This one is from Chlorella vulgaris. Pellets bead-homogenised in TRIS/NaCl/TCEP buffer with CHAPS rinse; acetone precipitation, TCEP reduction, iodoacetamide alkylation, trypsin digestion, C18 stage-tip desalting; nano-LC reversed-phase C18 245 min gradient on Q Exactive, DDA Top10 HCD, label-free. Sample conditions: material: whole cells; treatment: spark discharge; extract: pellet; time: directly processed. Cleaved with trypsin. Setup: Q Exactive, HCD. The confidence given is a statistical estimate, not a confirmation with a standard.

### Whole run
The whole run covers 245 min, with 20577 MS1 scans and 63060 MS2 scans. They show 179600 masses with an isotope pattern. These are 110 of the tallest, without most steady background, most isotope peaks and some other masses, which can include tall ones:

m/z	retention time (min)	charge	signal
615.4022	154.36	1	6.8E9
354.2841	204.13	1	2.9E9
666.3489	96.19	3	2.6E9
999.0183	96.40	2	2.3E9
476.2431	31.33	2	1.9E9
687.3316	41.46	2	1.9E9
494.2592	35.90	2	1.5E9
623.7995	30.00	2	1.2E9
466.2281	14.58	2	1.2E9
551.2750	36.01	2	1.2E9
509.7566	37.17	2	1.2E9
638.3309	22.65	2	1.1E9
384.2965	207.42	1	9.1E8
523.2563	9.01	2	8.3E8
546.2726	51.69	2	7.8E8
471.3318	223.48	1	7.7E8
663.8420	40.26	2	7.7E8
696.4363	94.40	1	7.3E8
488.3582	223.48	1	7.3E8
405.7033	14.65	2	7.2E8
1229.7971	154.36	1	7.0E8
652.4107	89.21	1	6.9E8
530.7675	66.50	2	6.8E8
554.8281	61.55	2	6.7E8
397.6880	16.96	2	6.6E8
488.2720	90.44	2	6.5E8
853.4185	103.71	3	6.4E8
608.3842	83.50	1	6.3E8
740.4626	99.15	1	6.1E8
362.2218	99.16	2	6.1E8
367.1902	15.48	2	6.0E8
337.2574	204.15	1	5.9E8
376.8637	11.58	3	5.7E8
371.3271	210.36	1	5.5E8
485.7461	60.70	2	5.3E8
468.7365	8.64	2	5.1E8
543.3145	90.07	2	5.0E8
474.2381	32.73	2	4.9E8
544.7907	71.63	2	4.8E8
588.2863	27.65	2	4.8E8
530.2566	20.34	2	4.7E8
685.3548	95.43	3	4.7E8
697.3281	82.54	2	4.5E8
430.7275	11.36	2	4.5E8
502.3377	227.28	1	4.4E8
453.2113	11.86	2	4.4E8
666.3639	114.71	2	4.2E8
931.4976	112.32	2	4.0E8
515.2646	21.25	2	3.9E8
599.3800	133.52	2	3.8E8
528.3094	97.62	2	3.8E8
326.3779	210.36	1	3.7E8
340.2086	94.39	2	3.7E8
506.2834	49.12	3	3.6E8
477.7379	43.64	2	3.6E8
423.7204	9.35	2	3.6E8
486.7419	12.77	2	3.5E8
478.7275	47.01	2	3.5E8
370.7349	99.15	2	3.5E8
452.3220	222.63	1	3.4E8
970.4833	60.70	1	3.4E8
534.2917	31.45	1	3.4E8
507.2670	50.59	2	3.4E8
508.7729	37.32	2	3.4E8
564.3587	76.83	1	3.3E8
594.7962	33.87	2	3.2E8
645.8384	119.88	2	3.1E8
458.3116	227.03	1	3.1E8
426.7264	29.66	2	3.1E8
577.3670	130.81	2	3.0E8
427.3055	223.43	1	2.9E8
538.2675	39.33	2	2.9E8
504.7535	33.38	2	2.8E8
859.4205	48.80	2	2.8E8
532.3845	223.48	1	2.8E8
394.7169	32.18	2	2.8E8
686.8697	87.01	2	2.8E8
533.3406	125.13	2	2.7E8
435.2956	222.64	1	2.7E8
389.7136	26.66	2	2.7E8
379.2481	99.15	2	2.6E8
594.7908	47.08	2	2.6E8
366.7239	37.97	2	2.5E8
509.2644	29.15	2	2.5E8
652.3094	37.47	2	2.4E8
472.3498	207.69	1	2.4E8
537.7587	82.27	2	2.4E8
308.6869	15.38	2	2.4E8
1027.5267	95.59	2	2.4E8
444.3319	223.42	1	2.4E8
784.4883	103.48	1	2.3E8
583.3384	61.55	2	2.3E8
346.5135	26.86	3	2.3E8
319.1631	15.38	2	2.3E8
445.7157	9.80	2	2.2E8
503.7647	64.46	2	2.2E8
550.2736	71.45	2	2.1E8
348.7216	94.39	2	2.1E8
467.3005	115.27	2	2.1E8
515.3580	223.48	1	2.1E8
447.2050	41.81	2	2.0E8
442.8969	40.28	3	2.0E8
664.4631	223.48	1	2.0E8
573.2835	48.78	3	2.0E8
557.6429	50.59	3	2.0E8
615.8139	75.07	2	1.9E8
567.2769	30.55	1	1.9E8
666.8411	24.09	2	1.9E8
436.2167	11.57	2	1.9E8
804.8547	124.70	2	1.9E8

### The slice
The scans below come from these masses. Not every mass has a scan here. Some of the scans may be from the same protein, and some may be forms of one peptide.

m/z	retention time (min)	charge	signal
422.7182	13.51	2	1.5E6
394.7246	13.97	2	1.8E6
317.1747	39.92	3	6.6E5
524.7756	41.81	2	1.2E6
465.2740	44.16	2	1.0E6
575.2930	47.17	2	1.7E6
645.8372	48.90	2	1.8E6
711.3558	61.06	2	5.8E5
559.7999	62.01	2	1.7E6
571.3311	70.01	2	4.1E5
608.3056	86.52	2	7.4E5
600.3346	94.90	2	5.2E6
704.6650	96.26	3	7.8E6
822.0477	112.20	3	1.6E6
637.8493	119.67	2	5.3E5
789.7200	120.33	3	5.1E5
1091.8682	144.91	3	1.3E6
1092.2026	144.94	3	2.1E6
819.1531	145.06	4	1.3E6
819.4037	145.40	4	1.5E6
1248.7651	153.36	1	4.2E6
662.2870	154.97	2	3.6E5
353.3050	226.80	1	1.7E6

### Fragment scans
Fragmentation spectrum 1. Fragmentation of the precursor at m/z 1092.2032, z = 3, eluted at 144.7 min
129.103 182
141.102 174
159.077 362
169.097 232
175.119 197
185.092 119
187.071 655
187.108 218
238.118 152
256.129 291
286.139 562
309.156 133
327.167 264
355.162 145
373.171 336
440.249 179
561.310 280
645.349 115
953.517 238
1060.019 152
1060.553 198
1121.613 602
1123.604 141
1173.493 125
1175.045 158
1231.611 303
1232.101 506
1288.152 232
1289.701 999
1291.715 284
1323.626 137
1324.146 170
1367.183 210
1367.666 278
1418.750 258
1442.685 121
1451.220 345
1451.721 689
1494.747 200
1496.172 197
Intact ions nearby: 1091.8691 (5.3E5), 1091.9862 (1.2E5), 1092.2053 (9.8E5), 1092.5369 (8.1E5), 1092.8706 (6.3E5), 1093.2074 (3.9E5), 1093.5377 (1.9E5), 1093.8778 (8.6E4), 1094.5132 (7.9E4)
Interpreted peaks: 141.10: int PA-CO; 159.08: a2; 169.10: int PA; 175.12: y1; 185.09: int SP; 187.07: b2; 187.11: int VS; 238.12: int SPA-H2O; 256.13: int SPA; 286.14: b3; 327.17: int PASA; 355.16: b4-H2O; 373.17: b4; 440.25: int PASAI; 561.31: y11 2+; 645.35: y13 2+; 953.52: y9; 1060.02: y20 2+; 1121.61: y11; 1175.05: y22 2+; 1231.61: y23 2+; 1288.15: y24 2+; 1289.70: y13; 1323.63: b14-H2O; 1367.18: y26 2+; 1418.75: y14; 1442.69: y28-NH3 2+; 1451.22: y28 2+; 1451.72: y28 2+ isotope; 1494.75: y29 2+
Potential peptides:
* DAVSPASAILDDGEEQEKEPAPAGGFFASIVR picked at isotope +1: highly likely
Protein: CBM20 domain-containing protein (D9Q98_005918, A0A9D4Z0V3)

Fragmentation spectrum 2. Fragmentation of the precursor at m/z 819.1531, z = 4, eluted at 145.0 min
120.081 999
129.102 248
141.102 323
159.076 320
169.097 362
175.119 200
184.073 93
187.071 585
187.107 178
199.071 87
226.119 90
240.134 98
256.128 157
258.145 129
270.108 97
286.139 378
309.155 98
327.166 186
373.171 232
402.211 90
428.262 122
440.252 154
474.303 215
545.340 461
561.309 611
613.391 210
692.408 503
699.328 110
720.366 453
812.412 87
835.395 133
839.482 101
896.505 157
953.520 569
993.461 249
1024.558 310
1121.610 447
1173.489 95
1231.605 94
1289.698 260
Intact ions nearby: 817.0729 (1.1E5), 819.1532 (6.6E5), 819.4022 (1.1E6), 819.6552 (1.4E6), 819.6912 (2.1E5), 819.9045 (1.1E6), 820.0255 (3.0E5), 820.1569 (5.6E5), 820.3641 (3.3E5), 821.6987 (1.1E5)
Interpreted peaks: 120.08: imm. F; 141.10: int PA-CO; 159.08: a2; 169.10: int PA; 175.12: y1; 187.07: b2; 187.11: int VS; 226.12: int PAG; 240.13: int APA; 256.13: int SPA; 258.15: a3; 286.14: b3; 327.17: int PASA; 373.17: b4; 440.25: int PASAI; 474.30: y4; 545.34: y5; 561.31: y11 2+; 692.41: y6; 699.33: b8; 812.41: b9; 839.48: y7; 896.51: y8; 953.52: y9; 1024.56: y10; 1121.61: y11; 1231.61: y23 2+; 1289.70: y13
Potential peptides:
* DAVSPASAILDDGEEQEKEPAPAGGFFASIVR: highly likely
Protein: CBM20 domain-containing protein (D9Q98_005918, A0A9D4Z0V3)

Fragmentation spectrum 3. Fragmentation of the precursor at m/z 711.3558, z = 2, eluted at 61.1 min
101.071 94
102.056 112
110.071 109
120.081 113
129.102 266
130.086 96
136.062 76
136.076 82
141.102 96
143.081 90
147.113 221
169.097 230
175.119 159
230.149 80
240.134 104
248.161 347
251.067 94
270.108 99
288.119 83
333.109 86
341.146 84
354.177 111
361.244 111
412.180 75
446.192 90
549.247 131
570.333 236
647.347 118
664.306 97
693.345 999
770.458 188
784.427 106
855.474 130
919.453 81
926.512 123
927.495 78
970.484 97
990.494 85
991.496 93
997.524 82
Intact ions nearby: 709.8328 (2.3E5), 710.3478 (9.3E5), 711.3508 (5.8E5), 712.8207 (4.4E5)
Interpreted peaks: 101.07: imm. Q; 102.06: a1; 175.12: y1; 270.11: b3-H2O; 288.12: b3; 341.15: b4-H2O; 412.18: b5-H2O; 664.31: y5; 784.43: y7-CH4SO; 855.47: b10; 919.45: y8; 990.49: y9; 991.50: y9 isotope
Potential peptides:
* ESAAAAAALVM[+15.9949]QDR picked at isotope +2: more likely than not
Protein: Uncharacterized protein (D9Q98_005656, A0A9D4TMH3), if the peptide is right

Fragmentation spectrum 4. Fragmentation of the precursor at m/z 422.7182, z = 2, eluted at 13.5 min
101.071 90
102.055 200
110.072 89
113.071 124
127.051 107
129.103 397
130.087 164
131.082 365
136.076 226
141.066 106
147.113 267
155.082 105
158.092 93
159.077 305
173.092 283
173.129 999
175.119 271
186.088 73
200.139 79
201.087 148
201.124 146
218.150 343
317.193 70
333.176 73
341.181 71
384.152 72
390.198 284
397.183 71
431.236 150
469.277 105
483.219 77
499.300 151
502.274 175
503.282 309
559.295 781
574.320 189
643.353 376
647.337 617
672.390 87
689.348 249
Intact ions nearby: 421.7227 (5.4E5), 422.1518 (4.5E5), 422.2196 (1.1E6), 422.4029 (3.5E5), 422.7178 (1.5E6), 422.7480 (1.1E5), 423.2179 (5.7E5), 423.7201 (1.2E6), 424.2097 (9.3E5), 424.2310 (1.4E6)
Interpreted peaks: 158.09: y1-NH3; 175.12: y1; 317.19: y3; 431.24: y4; 502.27: y5; 559.30: y6
Potential peptides:
* GDLGANAAR: almost certain
Protein: DUF1499 domain-containing protein (D9Q98_001253, A0A9D4Z3D5)

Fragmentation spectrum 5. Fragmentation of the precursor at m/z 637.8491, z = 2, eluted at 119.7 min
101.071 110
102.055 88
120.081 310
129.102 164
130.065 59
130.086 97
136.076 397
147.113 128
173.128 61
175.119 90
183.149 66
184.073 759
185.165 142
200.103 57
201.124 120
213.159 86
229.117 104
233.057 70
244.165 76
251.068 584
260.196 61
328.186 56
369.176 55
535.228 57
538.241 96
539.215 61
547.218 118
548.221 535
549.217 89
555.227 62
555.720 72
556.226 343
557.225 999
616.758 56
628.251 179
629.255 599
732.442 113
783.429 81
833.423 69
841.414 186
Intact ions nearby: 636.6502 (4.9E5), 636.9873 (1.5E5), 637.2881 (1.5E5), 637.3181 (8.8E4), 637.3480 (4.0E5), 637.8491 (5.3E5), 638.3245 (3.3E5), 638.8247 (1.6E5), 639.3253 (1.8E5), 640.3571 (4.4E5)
Interpreted peaks: 102.06: imm. E; 129.10: y1-H2O; 130.09: y1-NH3; 147.11: y1; 201.12: a2; 229.12: b2; 260.20: y2; 328.19: b3; 833.42: y7
Potential peptides:
* LDVLSDLEEIK picked at isotope +1: highly likely
Protein: Adenylosuccinate synthetase, chloroplastic (PURA, A0A9D4TIA6)

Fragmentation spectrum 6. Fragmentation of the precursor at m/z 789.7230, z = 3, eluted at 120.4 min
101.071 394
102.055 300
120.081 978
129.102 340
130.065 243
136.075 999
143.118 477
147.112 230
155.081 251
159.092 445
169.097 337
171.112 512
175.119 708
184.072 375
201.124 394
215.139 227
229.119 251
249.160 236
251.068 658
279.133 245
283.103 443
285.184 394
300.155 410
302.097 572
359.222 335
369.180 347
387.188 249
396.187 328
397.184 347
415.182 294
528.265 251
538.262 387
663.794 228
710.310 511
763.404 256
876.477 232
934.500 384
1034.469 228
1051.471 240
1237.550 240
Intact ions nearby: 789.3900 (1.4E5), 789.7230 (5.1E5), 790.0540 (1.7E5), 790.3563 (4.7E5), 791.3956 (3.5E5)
Interpreted peaks: 101.07: imm. Q; 102.06: imm. E; 136.08: imm. Y; 143.12: a2; 159.09: imm. W; 171.11: b2; 175.12: y1; 300.16: b3; 538.26: y4; 710.31: y6; 1051.47: y9; 1237.55: y10
Potential peptides:
* AVELQPGYVTAWNNLGDAYER picked at isotope +1: highly likely
Protein: Uncharacterized protein (D9Q98_003423, A0A9D4TT09)

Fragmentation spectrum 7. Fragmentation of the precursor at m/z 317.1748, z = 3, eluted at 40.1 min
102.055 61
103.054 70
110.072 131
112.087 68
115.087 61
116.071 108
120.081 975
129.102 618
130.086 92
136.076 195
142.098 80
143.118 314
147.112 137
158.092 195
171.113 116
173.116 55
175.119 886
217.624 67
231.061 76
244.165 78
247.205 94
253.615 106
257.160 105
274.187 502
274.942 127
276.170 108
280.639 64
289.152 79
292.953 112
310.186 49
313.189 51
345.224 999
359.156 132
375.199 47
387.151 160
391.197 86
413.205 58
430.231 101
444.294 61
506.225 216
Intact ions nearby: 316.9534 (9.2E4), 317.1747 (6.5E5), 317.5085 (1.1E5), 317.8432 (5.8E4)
Interpreted peaks: 112.09: imm. R-NH3; 120.08: imm. F; 143.12: int VA-CO; 158.09: y1-NH3; 171.11: int VA; 173.12: y3 2+; 175.12: y1; 231.06: int DD; 253.62: b4 2+; 257.16: y2-NH3; 274.19: y2; 276.17: b2; 345.22: y3; 359.16: int KDD; 391.20: b3; 444.29: y4; 506.23: b4
Potential peptides:
* FKDDVAVR: almost certain
Protein: DUF1499 domain-containing protein (D9Q98_001253, A0A9D4Z3D5)

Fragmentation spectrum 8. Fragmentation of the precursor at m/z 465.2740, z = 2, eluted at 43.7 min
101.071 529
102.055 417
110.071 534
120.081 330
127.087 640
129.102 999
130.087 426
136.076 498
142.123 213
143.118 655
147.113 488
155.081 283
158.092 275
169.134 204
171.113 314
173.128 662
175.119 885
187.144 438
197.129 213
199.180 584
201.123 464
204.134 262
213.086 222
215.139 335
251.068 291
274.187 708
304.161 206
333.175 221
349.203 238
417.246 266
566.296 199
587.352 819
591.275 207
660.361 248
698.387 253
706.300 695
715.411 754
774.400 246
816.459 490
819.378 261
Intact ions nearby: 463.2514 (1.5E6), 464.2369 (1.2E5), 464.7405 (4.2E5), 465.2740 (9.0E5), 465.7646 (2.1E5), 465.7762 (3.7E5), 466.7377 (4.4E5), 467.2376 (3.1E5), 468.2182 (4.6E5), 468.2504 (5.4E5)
Interpreted peaks: 101.07: imm. Q; 102.06: imm. E; 158.09: y1-NH3; 175.12: y1; 187.14: a2; 197.13: b2-H2O; 215.14: b2; 304.16: y2; 349.20: y6-H2O 2+; 417.25: y3; 587.35: y5; 698.39: y6-NH3; 715.41: y6; 816.46: y7
Potential peptides:
* ITQGLLER: almost certain
Protein: Uncharacterized protein (D9Q98_005656, A0A9D4TMH3)

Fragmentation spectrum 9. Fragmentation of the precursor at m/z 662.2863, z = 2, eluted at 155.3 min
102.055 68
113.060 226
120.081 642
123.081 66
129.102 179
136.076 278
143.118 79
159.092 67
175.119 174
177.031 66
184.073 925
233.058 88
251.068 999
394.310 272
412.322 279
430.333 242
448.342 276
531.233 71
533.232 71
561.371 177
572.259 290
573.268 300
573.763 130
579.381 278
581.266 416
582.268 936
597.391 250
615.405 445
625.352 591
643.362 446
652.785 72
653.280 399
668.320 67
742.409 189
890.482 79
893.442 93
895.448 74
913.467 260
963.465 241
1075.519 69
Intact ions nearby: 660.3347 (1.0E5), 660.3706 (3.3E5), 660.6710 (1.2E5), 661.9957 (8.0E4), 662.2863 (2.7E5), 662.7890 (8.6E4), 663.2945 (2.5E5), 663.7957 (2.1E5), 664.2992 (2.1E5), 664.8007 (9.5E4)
Interpreted peaks: no assignments
Potential peptides: no confident match

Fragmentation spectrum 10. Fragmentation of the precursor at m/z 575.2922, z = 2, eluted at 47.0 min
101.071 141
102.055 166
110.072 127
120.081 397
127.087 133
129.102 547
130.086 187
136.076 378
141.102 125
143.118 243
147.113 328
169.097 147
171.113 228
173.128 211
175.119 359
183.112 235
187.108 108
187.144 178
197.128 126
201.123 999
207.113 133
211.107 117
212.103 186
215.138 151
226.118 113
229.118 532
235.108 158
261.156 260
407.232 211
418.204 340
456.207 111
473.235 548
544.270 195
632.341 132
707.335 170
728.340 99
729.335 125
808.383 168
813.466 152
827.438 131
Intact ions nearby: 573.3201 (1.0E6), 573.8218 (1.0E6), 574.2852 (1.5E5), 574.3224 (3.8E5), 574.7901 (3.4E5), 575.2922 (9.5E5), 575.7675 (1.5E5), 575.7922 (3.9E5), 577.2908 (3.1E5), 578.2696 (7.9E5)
Interpreted peaks: 102.06: a1; 129.10: y1-H2O; 130.09: y1-NH3; 136.08: imm. Y; 141.10: int AP-CO; 147.11: y1; 169.10: int AP; 187.14: int LT-CO; 197.13: int LT-H2O; 201.12: a2; 207.11: int YA-CO; 211.11: b2-H2O; 215.14: int LT; 229.12: b2; 235.11: int YA; 261.16: y2; 456.21: y4-NH3; 473.24: y4; 544.27: y5; 707.34: y6; 808.38: y7
Potential peptides:
* EVLTYAPDNK: almost certain
Protein: Uncharacterized protein (D9Q98_003423, A0A9D4TT09)

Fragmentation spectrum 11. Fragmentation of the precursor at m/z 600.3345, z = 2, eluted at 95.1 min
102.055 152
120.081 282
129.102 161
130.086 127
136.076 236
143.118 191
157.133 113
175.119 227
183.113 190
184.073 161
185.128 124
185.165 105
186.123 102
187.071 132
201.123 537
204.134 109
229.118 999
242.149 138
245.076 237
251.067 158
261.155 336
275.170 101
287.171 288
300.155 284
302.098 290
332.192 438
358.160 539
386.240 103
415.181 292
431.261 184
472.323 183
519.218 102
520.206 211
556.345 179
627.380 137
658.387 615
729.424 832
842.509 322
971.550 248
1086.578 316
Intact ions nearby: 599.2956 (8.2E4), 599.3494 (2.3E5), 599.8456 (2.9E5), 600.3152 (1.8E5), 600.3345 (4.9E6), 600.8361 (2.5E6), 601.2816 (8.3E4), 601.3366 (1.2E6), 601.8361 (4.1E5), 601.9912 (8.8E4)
Interpreted peaks: 102.06: imm. E; 157.13: int LA-CO; 175.12: y1; 185.13: int LA; 187.07: int GE; 201.12: a2; 229.12: b2; 242.15: int LAG; 245.08: int DE; 300.16: int GEL; 358.16: b3; 472.32: y4; 658.39: y6; 729.42: y7; 842.51: y8; 971.55: y9; 1086.58: y10
Potential peptides:
* IDELAGELLAR: almost certain
Protein: Uncharacterized protein (D9Q98_005656, A0A9D4TMH3)

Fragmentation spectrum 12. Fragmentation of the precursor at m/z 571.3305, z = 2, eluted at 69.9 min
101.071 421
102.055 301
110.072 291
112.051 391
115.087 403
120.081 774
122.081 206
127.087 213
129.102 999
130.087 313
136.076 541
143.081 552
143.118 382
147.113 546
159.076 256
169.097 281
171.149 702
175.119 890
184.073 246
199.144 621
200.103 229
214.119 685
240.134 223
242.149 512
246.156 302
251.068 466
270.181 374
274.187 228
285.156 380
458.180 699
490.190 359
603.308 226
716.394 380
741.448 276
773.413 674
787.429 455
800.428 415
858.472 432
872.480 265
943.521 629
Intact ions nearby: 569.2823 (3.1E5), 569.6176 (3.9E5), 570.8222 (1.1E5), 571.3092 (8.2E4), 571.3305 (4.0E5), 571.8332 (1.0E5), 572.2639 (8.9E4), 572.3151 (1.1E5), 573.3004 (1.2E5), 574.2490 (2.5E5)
Interpreted peaks: 102.06: imm. E; 171.15: a2; 175.12: y1; 199.14: b2; 270.18: b3; 274.19: y2; 716.39: y6; 773.41: y7; 872.48: y8; 943.52: y9
Potential peptides:
* VVAVGEALEVR: highly likely
Protein: NECAP PHear domain-containing protein (D9Q98_004892, A0A9D4TNE9)

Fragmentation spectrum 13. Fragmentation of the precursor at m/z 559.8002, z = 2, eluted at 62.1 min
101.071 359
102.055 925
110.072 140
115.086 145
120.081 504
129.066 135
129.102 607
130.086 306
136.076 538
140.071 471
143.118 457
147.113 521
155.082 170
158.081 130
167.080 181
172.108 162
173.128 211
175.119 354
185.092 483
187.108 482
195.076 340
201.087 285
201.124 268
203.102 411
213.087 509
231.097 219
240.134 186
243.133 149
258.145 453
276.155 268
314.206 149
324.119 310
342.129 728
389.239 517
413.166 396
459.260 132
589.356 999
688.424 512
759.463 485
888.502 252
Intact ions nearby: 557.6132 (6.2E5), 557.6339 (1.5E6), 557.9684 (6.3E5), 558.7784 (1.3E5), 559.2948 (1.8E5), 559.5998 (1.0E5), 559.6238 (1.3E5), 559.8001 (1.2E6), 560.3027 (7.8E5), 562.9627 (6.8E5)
Interpreted peaks: 102.06: a1; 129.10: y1-H2O; 130.09: y1-NH3; 147.11: y1; 173.13: int SI-CO; 187.11: int VS; 201.09: int EA; 201.12: int SI; 203.10: a2; 213.09: b2-H2O; 231.10: b2; 243.13: int LE; 258.15: y2-H2O; 276.16: y2; 314.21: int SIL; 342.13: b3-H2O; 389.24: y3; 413.17: b4-H2O; 589.36: y5; 688.42: y6; 759.46: y7; 888.50: y8
Potential peptides:
* ETEAVSILEK: almost certain
Protein: Proteasome subunit alpha type (D9Q98_002621, A0A9D4TU65)

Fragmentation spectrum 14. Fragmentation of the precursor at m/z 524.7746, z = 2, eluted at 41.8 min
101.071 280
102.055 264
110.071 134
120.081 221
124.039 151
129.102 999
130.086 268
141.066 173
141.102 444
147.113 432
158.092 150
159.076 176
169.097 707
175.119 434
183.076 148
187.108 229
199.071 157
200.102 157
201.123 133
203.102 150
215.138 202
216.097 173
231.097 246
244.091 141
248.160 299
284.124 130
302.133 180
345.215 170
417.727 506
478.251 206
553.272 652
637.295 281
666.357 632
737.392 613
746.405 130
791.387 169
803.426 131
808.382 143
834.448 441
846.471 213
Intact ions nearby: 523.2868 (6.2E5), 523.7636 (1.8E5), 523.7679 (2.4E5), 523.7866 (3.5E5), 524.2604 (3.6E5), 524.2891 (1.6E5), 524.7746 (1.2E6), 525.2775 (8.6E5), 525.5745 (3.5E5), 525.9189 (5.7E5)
Interpreted peaks: 101.07: imm. Q; 158.09: y1-NH3; 175.12: y1; 187.11: a2; 284.12: int DPA; 417.73: y7 2+; 553.27: y4; 666.36: y5; 737.39: y6; 834.45: y7
Potential peptides:
* VDPAISQYR: highly likely
Protein: Uncharacterized protein (D9Q98_003423, A0A9D4TT09)

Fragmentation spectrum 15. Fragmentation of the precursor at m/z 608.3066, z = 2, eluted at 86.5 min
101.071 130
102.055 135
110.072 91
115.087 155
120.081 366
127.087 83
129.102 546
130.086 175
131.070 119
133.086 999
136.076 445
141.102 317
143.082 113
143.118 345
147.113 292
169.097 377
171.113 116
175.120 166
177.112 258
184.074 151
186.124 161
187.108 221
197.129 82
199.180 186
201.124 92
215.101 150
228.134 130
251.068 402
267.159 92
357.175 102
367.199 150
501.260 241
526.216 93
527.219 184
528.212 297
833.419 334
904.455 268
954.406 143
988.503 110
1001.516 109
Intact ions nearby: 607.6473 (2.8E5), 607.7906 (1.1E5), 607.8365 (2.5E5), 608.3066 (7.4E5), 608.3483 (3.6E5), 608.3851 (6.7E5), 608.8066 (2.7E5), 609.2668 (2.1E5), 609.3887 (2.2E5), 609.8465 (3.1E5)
Interpreted peaks: 120.08: imm. F; 129.10: y1-H2O; 130.09: y1-NH3; 136.08: imm. Y; 147.11: y1; 187.11: a2; 215.10: b2; 367.20: y3; 501.26: y9 2+; 833.42: y7; 904.46: y8; 1001.52: y9
Potential peptides:
* VDPAGYFVGYK: almost certain
Protein: Proteasome subunit alpha type (D9Q98_002621, A0A9D4TU65)

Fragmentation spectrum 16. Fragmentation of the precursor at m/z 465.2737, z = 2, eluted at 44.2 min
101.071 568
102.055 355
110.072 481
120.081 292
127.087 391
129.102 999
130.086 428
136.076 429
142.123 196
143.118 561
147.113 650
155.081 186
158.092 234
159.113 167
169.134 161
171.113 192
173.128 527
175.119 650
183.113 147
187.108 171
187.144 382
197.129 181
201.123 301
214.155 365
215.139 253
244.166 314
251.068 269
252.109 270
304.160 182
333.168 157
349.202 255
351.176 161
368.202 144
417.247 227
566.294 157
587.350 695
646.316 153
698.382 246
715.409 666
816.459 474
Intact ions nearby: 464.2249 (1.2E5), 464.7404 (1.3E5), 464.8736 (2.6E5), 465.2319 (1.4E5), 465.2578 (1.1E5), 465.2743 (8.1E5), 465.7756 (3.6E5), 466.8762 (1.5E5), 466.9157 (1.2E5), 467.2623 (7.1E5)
Same precursor as scan 8. The peaks in common include that scan's b2, y1, y2, y3, y5, y6 and y7.
Interpreted peaks: 101.07: imm. Q; 102.06: imm. E; 158.09: y1-NH3; 175.12: y1; 187.14: a2; 197.13: b2-H2O; 215.14: b2; 304.16: y2; 349.20: y6-H2O 2+; 417.25: y3; 587.35: y5; 698.38: y6-NH3; 715.41: y6; 816.46: y7
Potential peptides:
* ITQGLLER: almost certain
Protein: Uncharacterized protein (D9Q98_005656, A0A9D4TMH3)

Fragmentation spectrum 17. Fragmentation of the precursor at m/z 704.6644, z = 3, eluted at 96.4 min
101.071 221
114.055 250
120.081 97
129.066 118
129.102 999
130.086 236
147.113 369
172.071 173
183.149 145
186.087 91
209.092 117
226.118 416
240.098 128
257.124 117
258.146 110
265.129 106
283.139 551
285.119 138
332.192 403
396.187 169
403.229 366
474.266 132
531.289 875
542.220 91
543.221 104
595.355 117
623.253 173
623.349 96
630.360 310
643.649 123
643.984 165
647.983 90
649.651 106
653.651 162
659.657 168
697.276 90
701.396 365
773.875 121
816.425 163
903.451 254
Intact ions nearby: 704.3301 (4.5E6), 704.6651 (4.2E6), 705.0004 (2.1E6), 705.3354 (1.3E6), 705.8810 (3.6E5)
Interpreted peaks: no assignments
Potential peptides: no peptide assigned

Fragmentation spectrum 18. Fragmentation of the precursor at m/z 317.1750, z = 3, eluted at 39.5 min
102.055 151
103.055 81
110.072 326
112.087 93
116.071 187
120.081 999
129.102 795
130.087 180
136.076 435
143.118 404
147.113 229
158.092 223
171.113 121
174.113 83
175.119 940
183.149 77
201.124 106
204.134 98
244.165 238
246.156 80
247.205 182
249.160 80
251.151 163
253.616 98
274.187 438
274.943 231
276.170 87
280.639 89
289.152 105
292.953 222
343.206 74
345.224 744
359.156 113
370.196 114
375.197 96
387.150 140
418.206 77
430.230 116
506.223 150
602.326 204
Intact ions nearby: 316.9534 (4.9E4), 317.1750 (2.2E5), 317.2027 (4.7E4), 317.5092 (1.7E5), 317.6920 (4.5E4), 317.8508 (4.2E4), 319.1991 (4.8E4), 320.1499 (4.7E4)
Same precursor as scan 7. The peaks in common include scan 7's b2, b4, b4 2+, y1, y2 and y3.
Interpreted peaks: 112.09: imm. R-NH3; 120.08: imm. F; 158.09: y1-NH3; 175.12: y1; 253.62: b4 2+; 274.19: y2; 276.17: b2; 345.22: y3; 359.16: int KDD; 506.22: b4
Potential peptides:
* FKDDVAVR: almost certain
Protein: DUF1499 domain-containing protein (D9Q98_001253, A0A9D4Z3D5)

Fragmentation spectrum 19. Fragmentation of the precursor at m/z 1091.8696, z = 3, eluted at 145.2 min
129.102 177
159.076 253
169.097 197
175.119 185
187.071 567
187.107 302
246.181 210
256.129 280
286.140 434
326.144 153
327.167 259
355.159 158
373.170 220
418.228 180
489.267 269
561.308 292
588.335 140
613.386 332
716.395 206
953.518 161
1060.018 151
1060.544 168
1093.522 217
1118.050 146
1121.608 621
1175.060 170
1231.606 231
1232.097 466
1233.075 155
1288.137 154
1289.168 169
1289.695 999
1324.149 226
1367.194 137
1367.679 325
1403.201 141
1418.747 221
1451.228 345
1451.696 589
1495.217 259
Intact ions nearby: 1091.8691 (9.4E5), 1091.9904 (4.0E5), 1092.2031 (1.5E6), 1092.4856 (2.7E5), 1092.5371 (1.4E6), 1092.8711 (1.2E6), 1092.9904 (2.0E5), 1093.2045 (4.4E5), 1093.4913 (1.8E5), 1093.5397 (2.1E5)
The same neutral mass as scan 2, in a different charge state and at about the same time. Recurring here: that scan's b3, b4, y1, y9, y11, y11 2+, y13 and y23 2+.
Interpreted peaks: 159.08: a2; 169.10: int PA; 175.12: y1; 187.07: b2; 187.11: int VS; 256.13: int SPA; 286.14: b3; 327.17: int PASA; 355.16: b4-H2O; 373.17: b4; 561.31: y11 2+; 953.52: y9; 1060.02: y20 2+; 1121.61: y11; 1175.06: y22 2+; 1231.61: y23 2+; 1232.10: y23 2+ isotope; 1288.14: y24 2+; 1289.70: y13; 1367.19: y26 2+; 1418.75: y14; 1451.23: y28 2+
Potential peptides:
* DAVSPASAILDDGEEQEKEPAPAGGFFASIVR: highly likely
Protein: CBM20 domain-containing protein (D9Q98_005918, A0A9D4Z0V3)

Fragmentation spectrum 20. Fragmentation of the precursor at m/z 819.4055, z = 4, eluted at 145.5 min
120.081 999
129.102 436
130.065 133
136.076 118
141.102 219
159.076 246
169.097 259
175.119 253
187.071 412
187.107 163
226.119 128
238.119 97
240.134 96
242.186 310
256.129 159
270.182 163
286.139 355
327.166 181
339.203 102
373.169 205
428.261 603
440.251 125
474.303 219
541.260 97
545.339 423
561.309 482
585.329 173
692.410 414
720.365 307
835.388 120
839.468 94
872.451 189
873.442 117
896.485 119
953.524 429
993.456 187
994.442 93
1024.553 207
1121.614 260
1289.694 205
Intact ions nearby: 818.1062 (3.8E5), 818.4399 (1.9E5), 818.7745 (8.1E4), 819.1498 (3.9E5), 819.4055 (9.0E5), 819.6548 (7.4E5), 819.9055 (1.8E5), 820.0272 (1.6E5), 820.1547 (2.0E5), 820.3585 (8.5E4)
Interpreted peaks: 120.08: imm. F; 141.10: int PA-CO; 159.08: a2; 169.10: int PA; 175.12: y1; 187.07: b2; 187.11: int VS; 226.12: int PAG; 238.12: int SPA-H2O; 240.13: int APA; 256.13: int SPA; 286.14: b3; 327.17: int PASA; 373.17: b4; 440.25: int PASAI; 474.30: y4; 541.26: b6; 545.34: y5; 561.31: y11 2+; 692.41: y6; 839.47: y7; 896.49: y8; 953.52: y9; 1024.55: y10; 1121.61: y11; 1289.69: y13
Potential peptides:
* DAVSPASAILDDGEEQEKEPAPAGGFFASIVR picked at isotope +1: highly likely
Protein: CBM20 domain-containing protein (D9Q98_005918, A0A9D4Z0V3)

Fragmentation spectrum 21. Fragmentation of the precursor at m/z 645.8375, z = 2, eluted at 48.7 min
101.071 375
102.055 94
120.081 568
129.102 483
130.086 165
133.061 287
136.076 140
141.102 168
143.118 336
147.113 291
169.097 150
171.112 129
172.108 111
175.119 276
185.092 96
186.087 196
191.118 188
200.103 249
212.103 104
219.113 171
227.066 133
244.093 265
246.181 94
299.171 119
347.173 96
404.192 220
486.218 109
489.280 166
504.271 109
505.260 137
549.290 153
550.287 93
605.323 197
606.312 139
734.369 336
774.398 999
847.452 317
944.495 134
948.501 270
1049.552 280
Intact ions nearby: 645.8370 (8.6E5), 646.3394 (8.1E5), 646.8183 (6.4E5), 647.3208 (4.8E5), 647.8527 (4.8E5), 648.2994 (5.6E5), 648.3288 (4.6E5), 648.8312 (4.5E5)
Interpreted peaks: 101.07: imm. Q; 120.08: imm. F; 129.10: y1-H2O; 130.09: y1-NH3; 147.11: y1; 191.12: a2; 219.11: b2; 299.17: int QGI; 347.17: b3; 404.19: b4; 486.22: int PATTD; 505.26: y5; 606.31: y6; 774.40: y8; 944.50: y10
Potential peptides:
* FAQGIPATTDAAK: almost certain
Protein: Ribosomal protein L19 (D9Q98_005104, A0A9D4TNW3)

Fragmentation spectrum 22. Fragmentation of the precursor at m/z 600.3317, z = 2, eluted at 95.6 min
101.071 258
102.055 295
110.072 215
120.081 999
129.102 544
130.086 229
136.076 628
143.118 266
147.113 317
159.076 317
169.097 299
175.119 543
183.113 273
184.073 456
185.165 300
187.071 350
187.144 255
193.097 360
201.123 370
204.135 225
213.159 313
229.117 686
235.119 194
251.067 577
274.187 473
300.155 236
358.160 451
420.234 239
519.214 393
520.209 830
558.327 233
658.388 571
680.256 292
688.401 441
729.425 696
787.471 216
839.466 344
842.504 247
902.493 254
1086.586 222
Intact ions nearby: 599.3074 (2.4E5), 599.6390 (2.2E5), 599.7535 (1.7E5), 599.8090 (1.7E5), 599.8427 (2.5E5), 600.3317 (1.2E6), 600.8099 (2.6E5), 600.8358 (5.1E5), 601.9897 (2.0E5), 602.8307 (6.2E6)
The same precursor as scan 11. Recurring here: that scan's b2, b3, y1, y6, y7, y8 and y10.
Interpreted peaks: 102.06: imm. E; 175.12: y1; 201.12: a2; 229.12: b2; 358.16: b3; 658.39: y6; 729.43: y7; 842.50: y8; 1086.59: y10
Potential peptides:
* IDELAGELLAR: highly likely
Protein: Uncharacterized protein (D9Q98_005656, A0A9D4TMH3)
Probably mixed in: DALDVTVVDVR, 2+, precursor 601.32. Ions: 187.07: b2; 274.19: y2; 300.16: b3; 688.40: y6; 787.47: y7; 902.49: y8

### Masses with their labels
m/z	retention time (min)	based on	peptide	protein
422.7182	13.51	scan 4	GDLGANAAR	DUF1499 domain-containing protein (A0A9D4Z3D5)
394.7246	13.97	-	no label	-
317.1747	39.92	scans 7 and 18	FKDDVAVR	DUF1499 domain-containing protein (A0A9D4Z3D5)
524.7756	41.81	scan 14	VDPAISQYR	Uncharacterized protein (A0A9D4TT09)
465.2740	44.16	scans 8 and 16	ITQGLLER	Uncharacterized protein (A0A9D4TMH3)
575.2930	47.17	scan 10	EVLTYAPDNK	Uncharacterized protein (A0A9D4TT09)
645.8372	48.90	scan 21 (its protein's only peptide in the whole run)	FAQGIPATTDAAK	Ribosomal protein L19 (A0A9D4TNW3) (rests on one peptide)
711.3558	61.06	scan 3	ESAAAAAALVM[+15.9949]QDR picked at isotope +2 (uncertain)	Uncharacterized protein (A0A9D4TMH3), if the peptide is right
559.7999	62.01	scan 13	ETEAVSILEK	Proteasome subunit alpha type (A0A9D4TU65)
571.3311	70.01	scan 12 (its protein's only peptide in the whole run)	VVAVGEALEVR	NECAP PHear domain-containing protein (A0A9D4TNE9) (rests on one peptide)
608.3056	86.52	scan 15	VDPAGYFVGYK	Proteasome subunit alpha type (A0A9D4TU65)
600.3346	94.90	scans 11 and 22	IDELAGELLAR	Uncharacterized protein (A0A9D4TMH3)
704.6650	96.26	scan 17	no label	-
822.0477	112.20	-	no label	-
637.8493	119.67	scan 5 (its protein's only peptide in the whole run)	LDVLSDLEEIK picked at isotope +1	PURA (rests on one peptide)
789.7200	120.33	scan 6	AVELQPGYVTAWNNLGDAYER picked at isotope +1	Uncharacterized protein (A0A9D4TT09)
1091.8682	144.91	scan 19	DAVSPASAILDDGEEQEKEPAPAGGFFASIVR	CBM20 domain-containing protein (A0A9D4Z0V3)
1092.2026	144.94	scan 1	DAVSPASAILDDGEEQEKEPAPAGGFFASIVR picked at isotope +1	CBM20 domain-containing protein (A0A9D4Z0V3)
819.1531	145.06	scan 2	DAVSPASAILDDGEEQEKEPAPAGGFFASIVR	CBM20 domain-containing protein (A0A9D4Z0V3)
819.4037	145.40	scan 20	DAVSPASAILDDGEEQEKEPAPAGGFFASIVR picked at isotope +1	CBM20 domain-containing protein (A0A9D4Z0V3)
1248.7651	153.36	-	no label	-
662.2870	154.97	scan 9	no label	-
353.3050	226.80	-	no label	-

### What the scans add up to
- Scans 4, 7 and 18: 2 peptides of DUF1499 domain-containing protein (D9Q98_001253, A0A9D4Z3D5). These scans cover residues 97-104 and 125-133 of its 163 residues.
- Scans 6, 10 and 14: 3 peptides of Uncharacterized protein (D9Q98_003423, A0A9D4TT09). These scans cover residues 200-208, 210-230 and 243-252 of its 269 residues.
- Scans 8, 11, 16 and 22: 2 peptides of Uncharacterized protein (D9Q98_005656, A0A9D4TMH3). These scans cover residues 21-28 and 94-104 of its 161 residues. Scan 3 may belong here too.
- Scans 13 and 15: 2 peptides of Proteasome subunit alpha type (D9Q98_002621, A0A9D4TU65). These scans cover residues 153-163 and 171-180 of its 246 residues.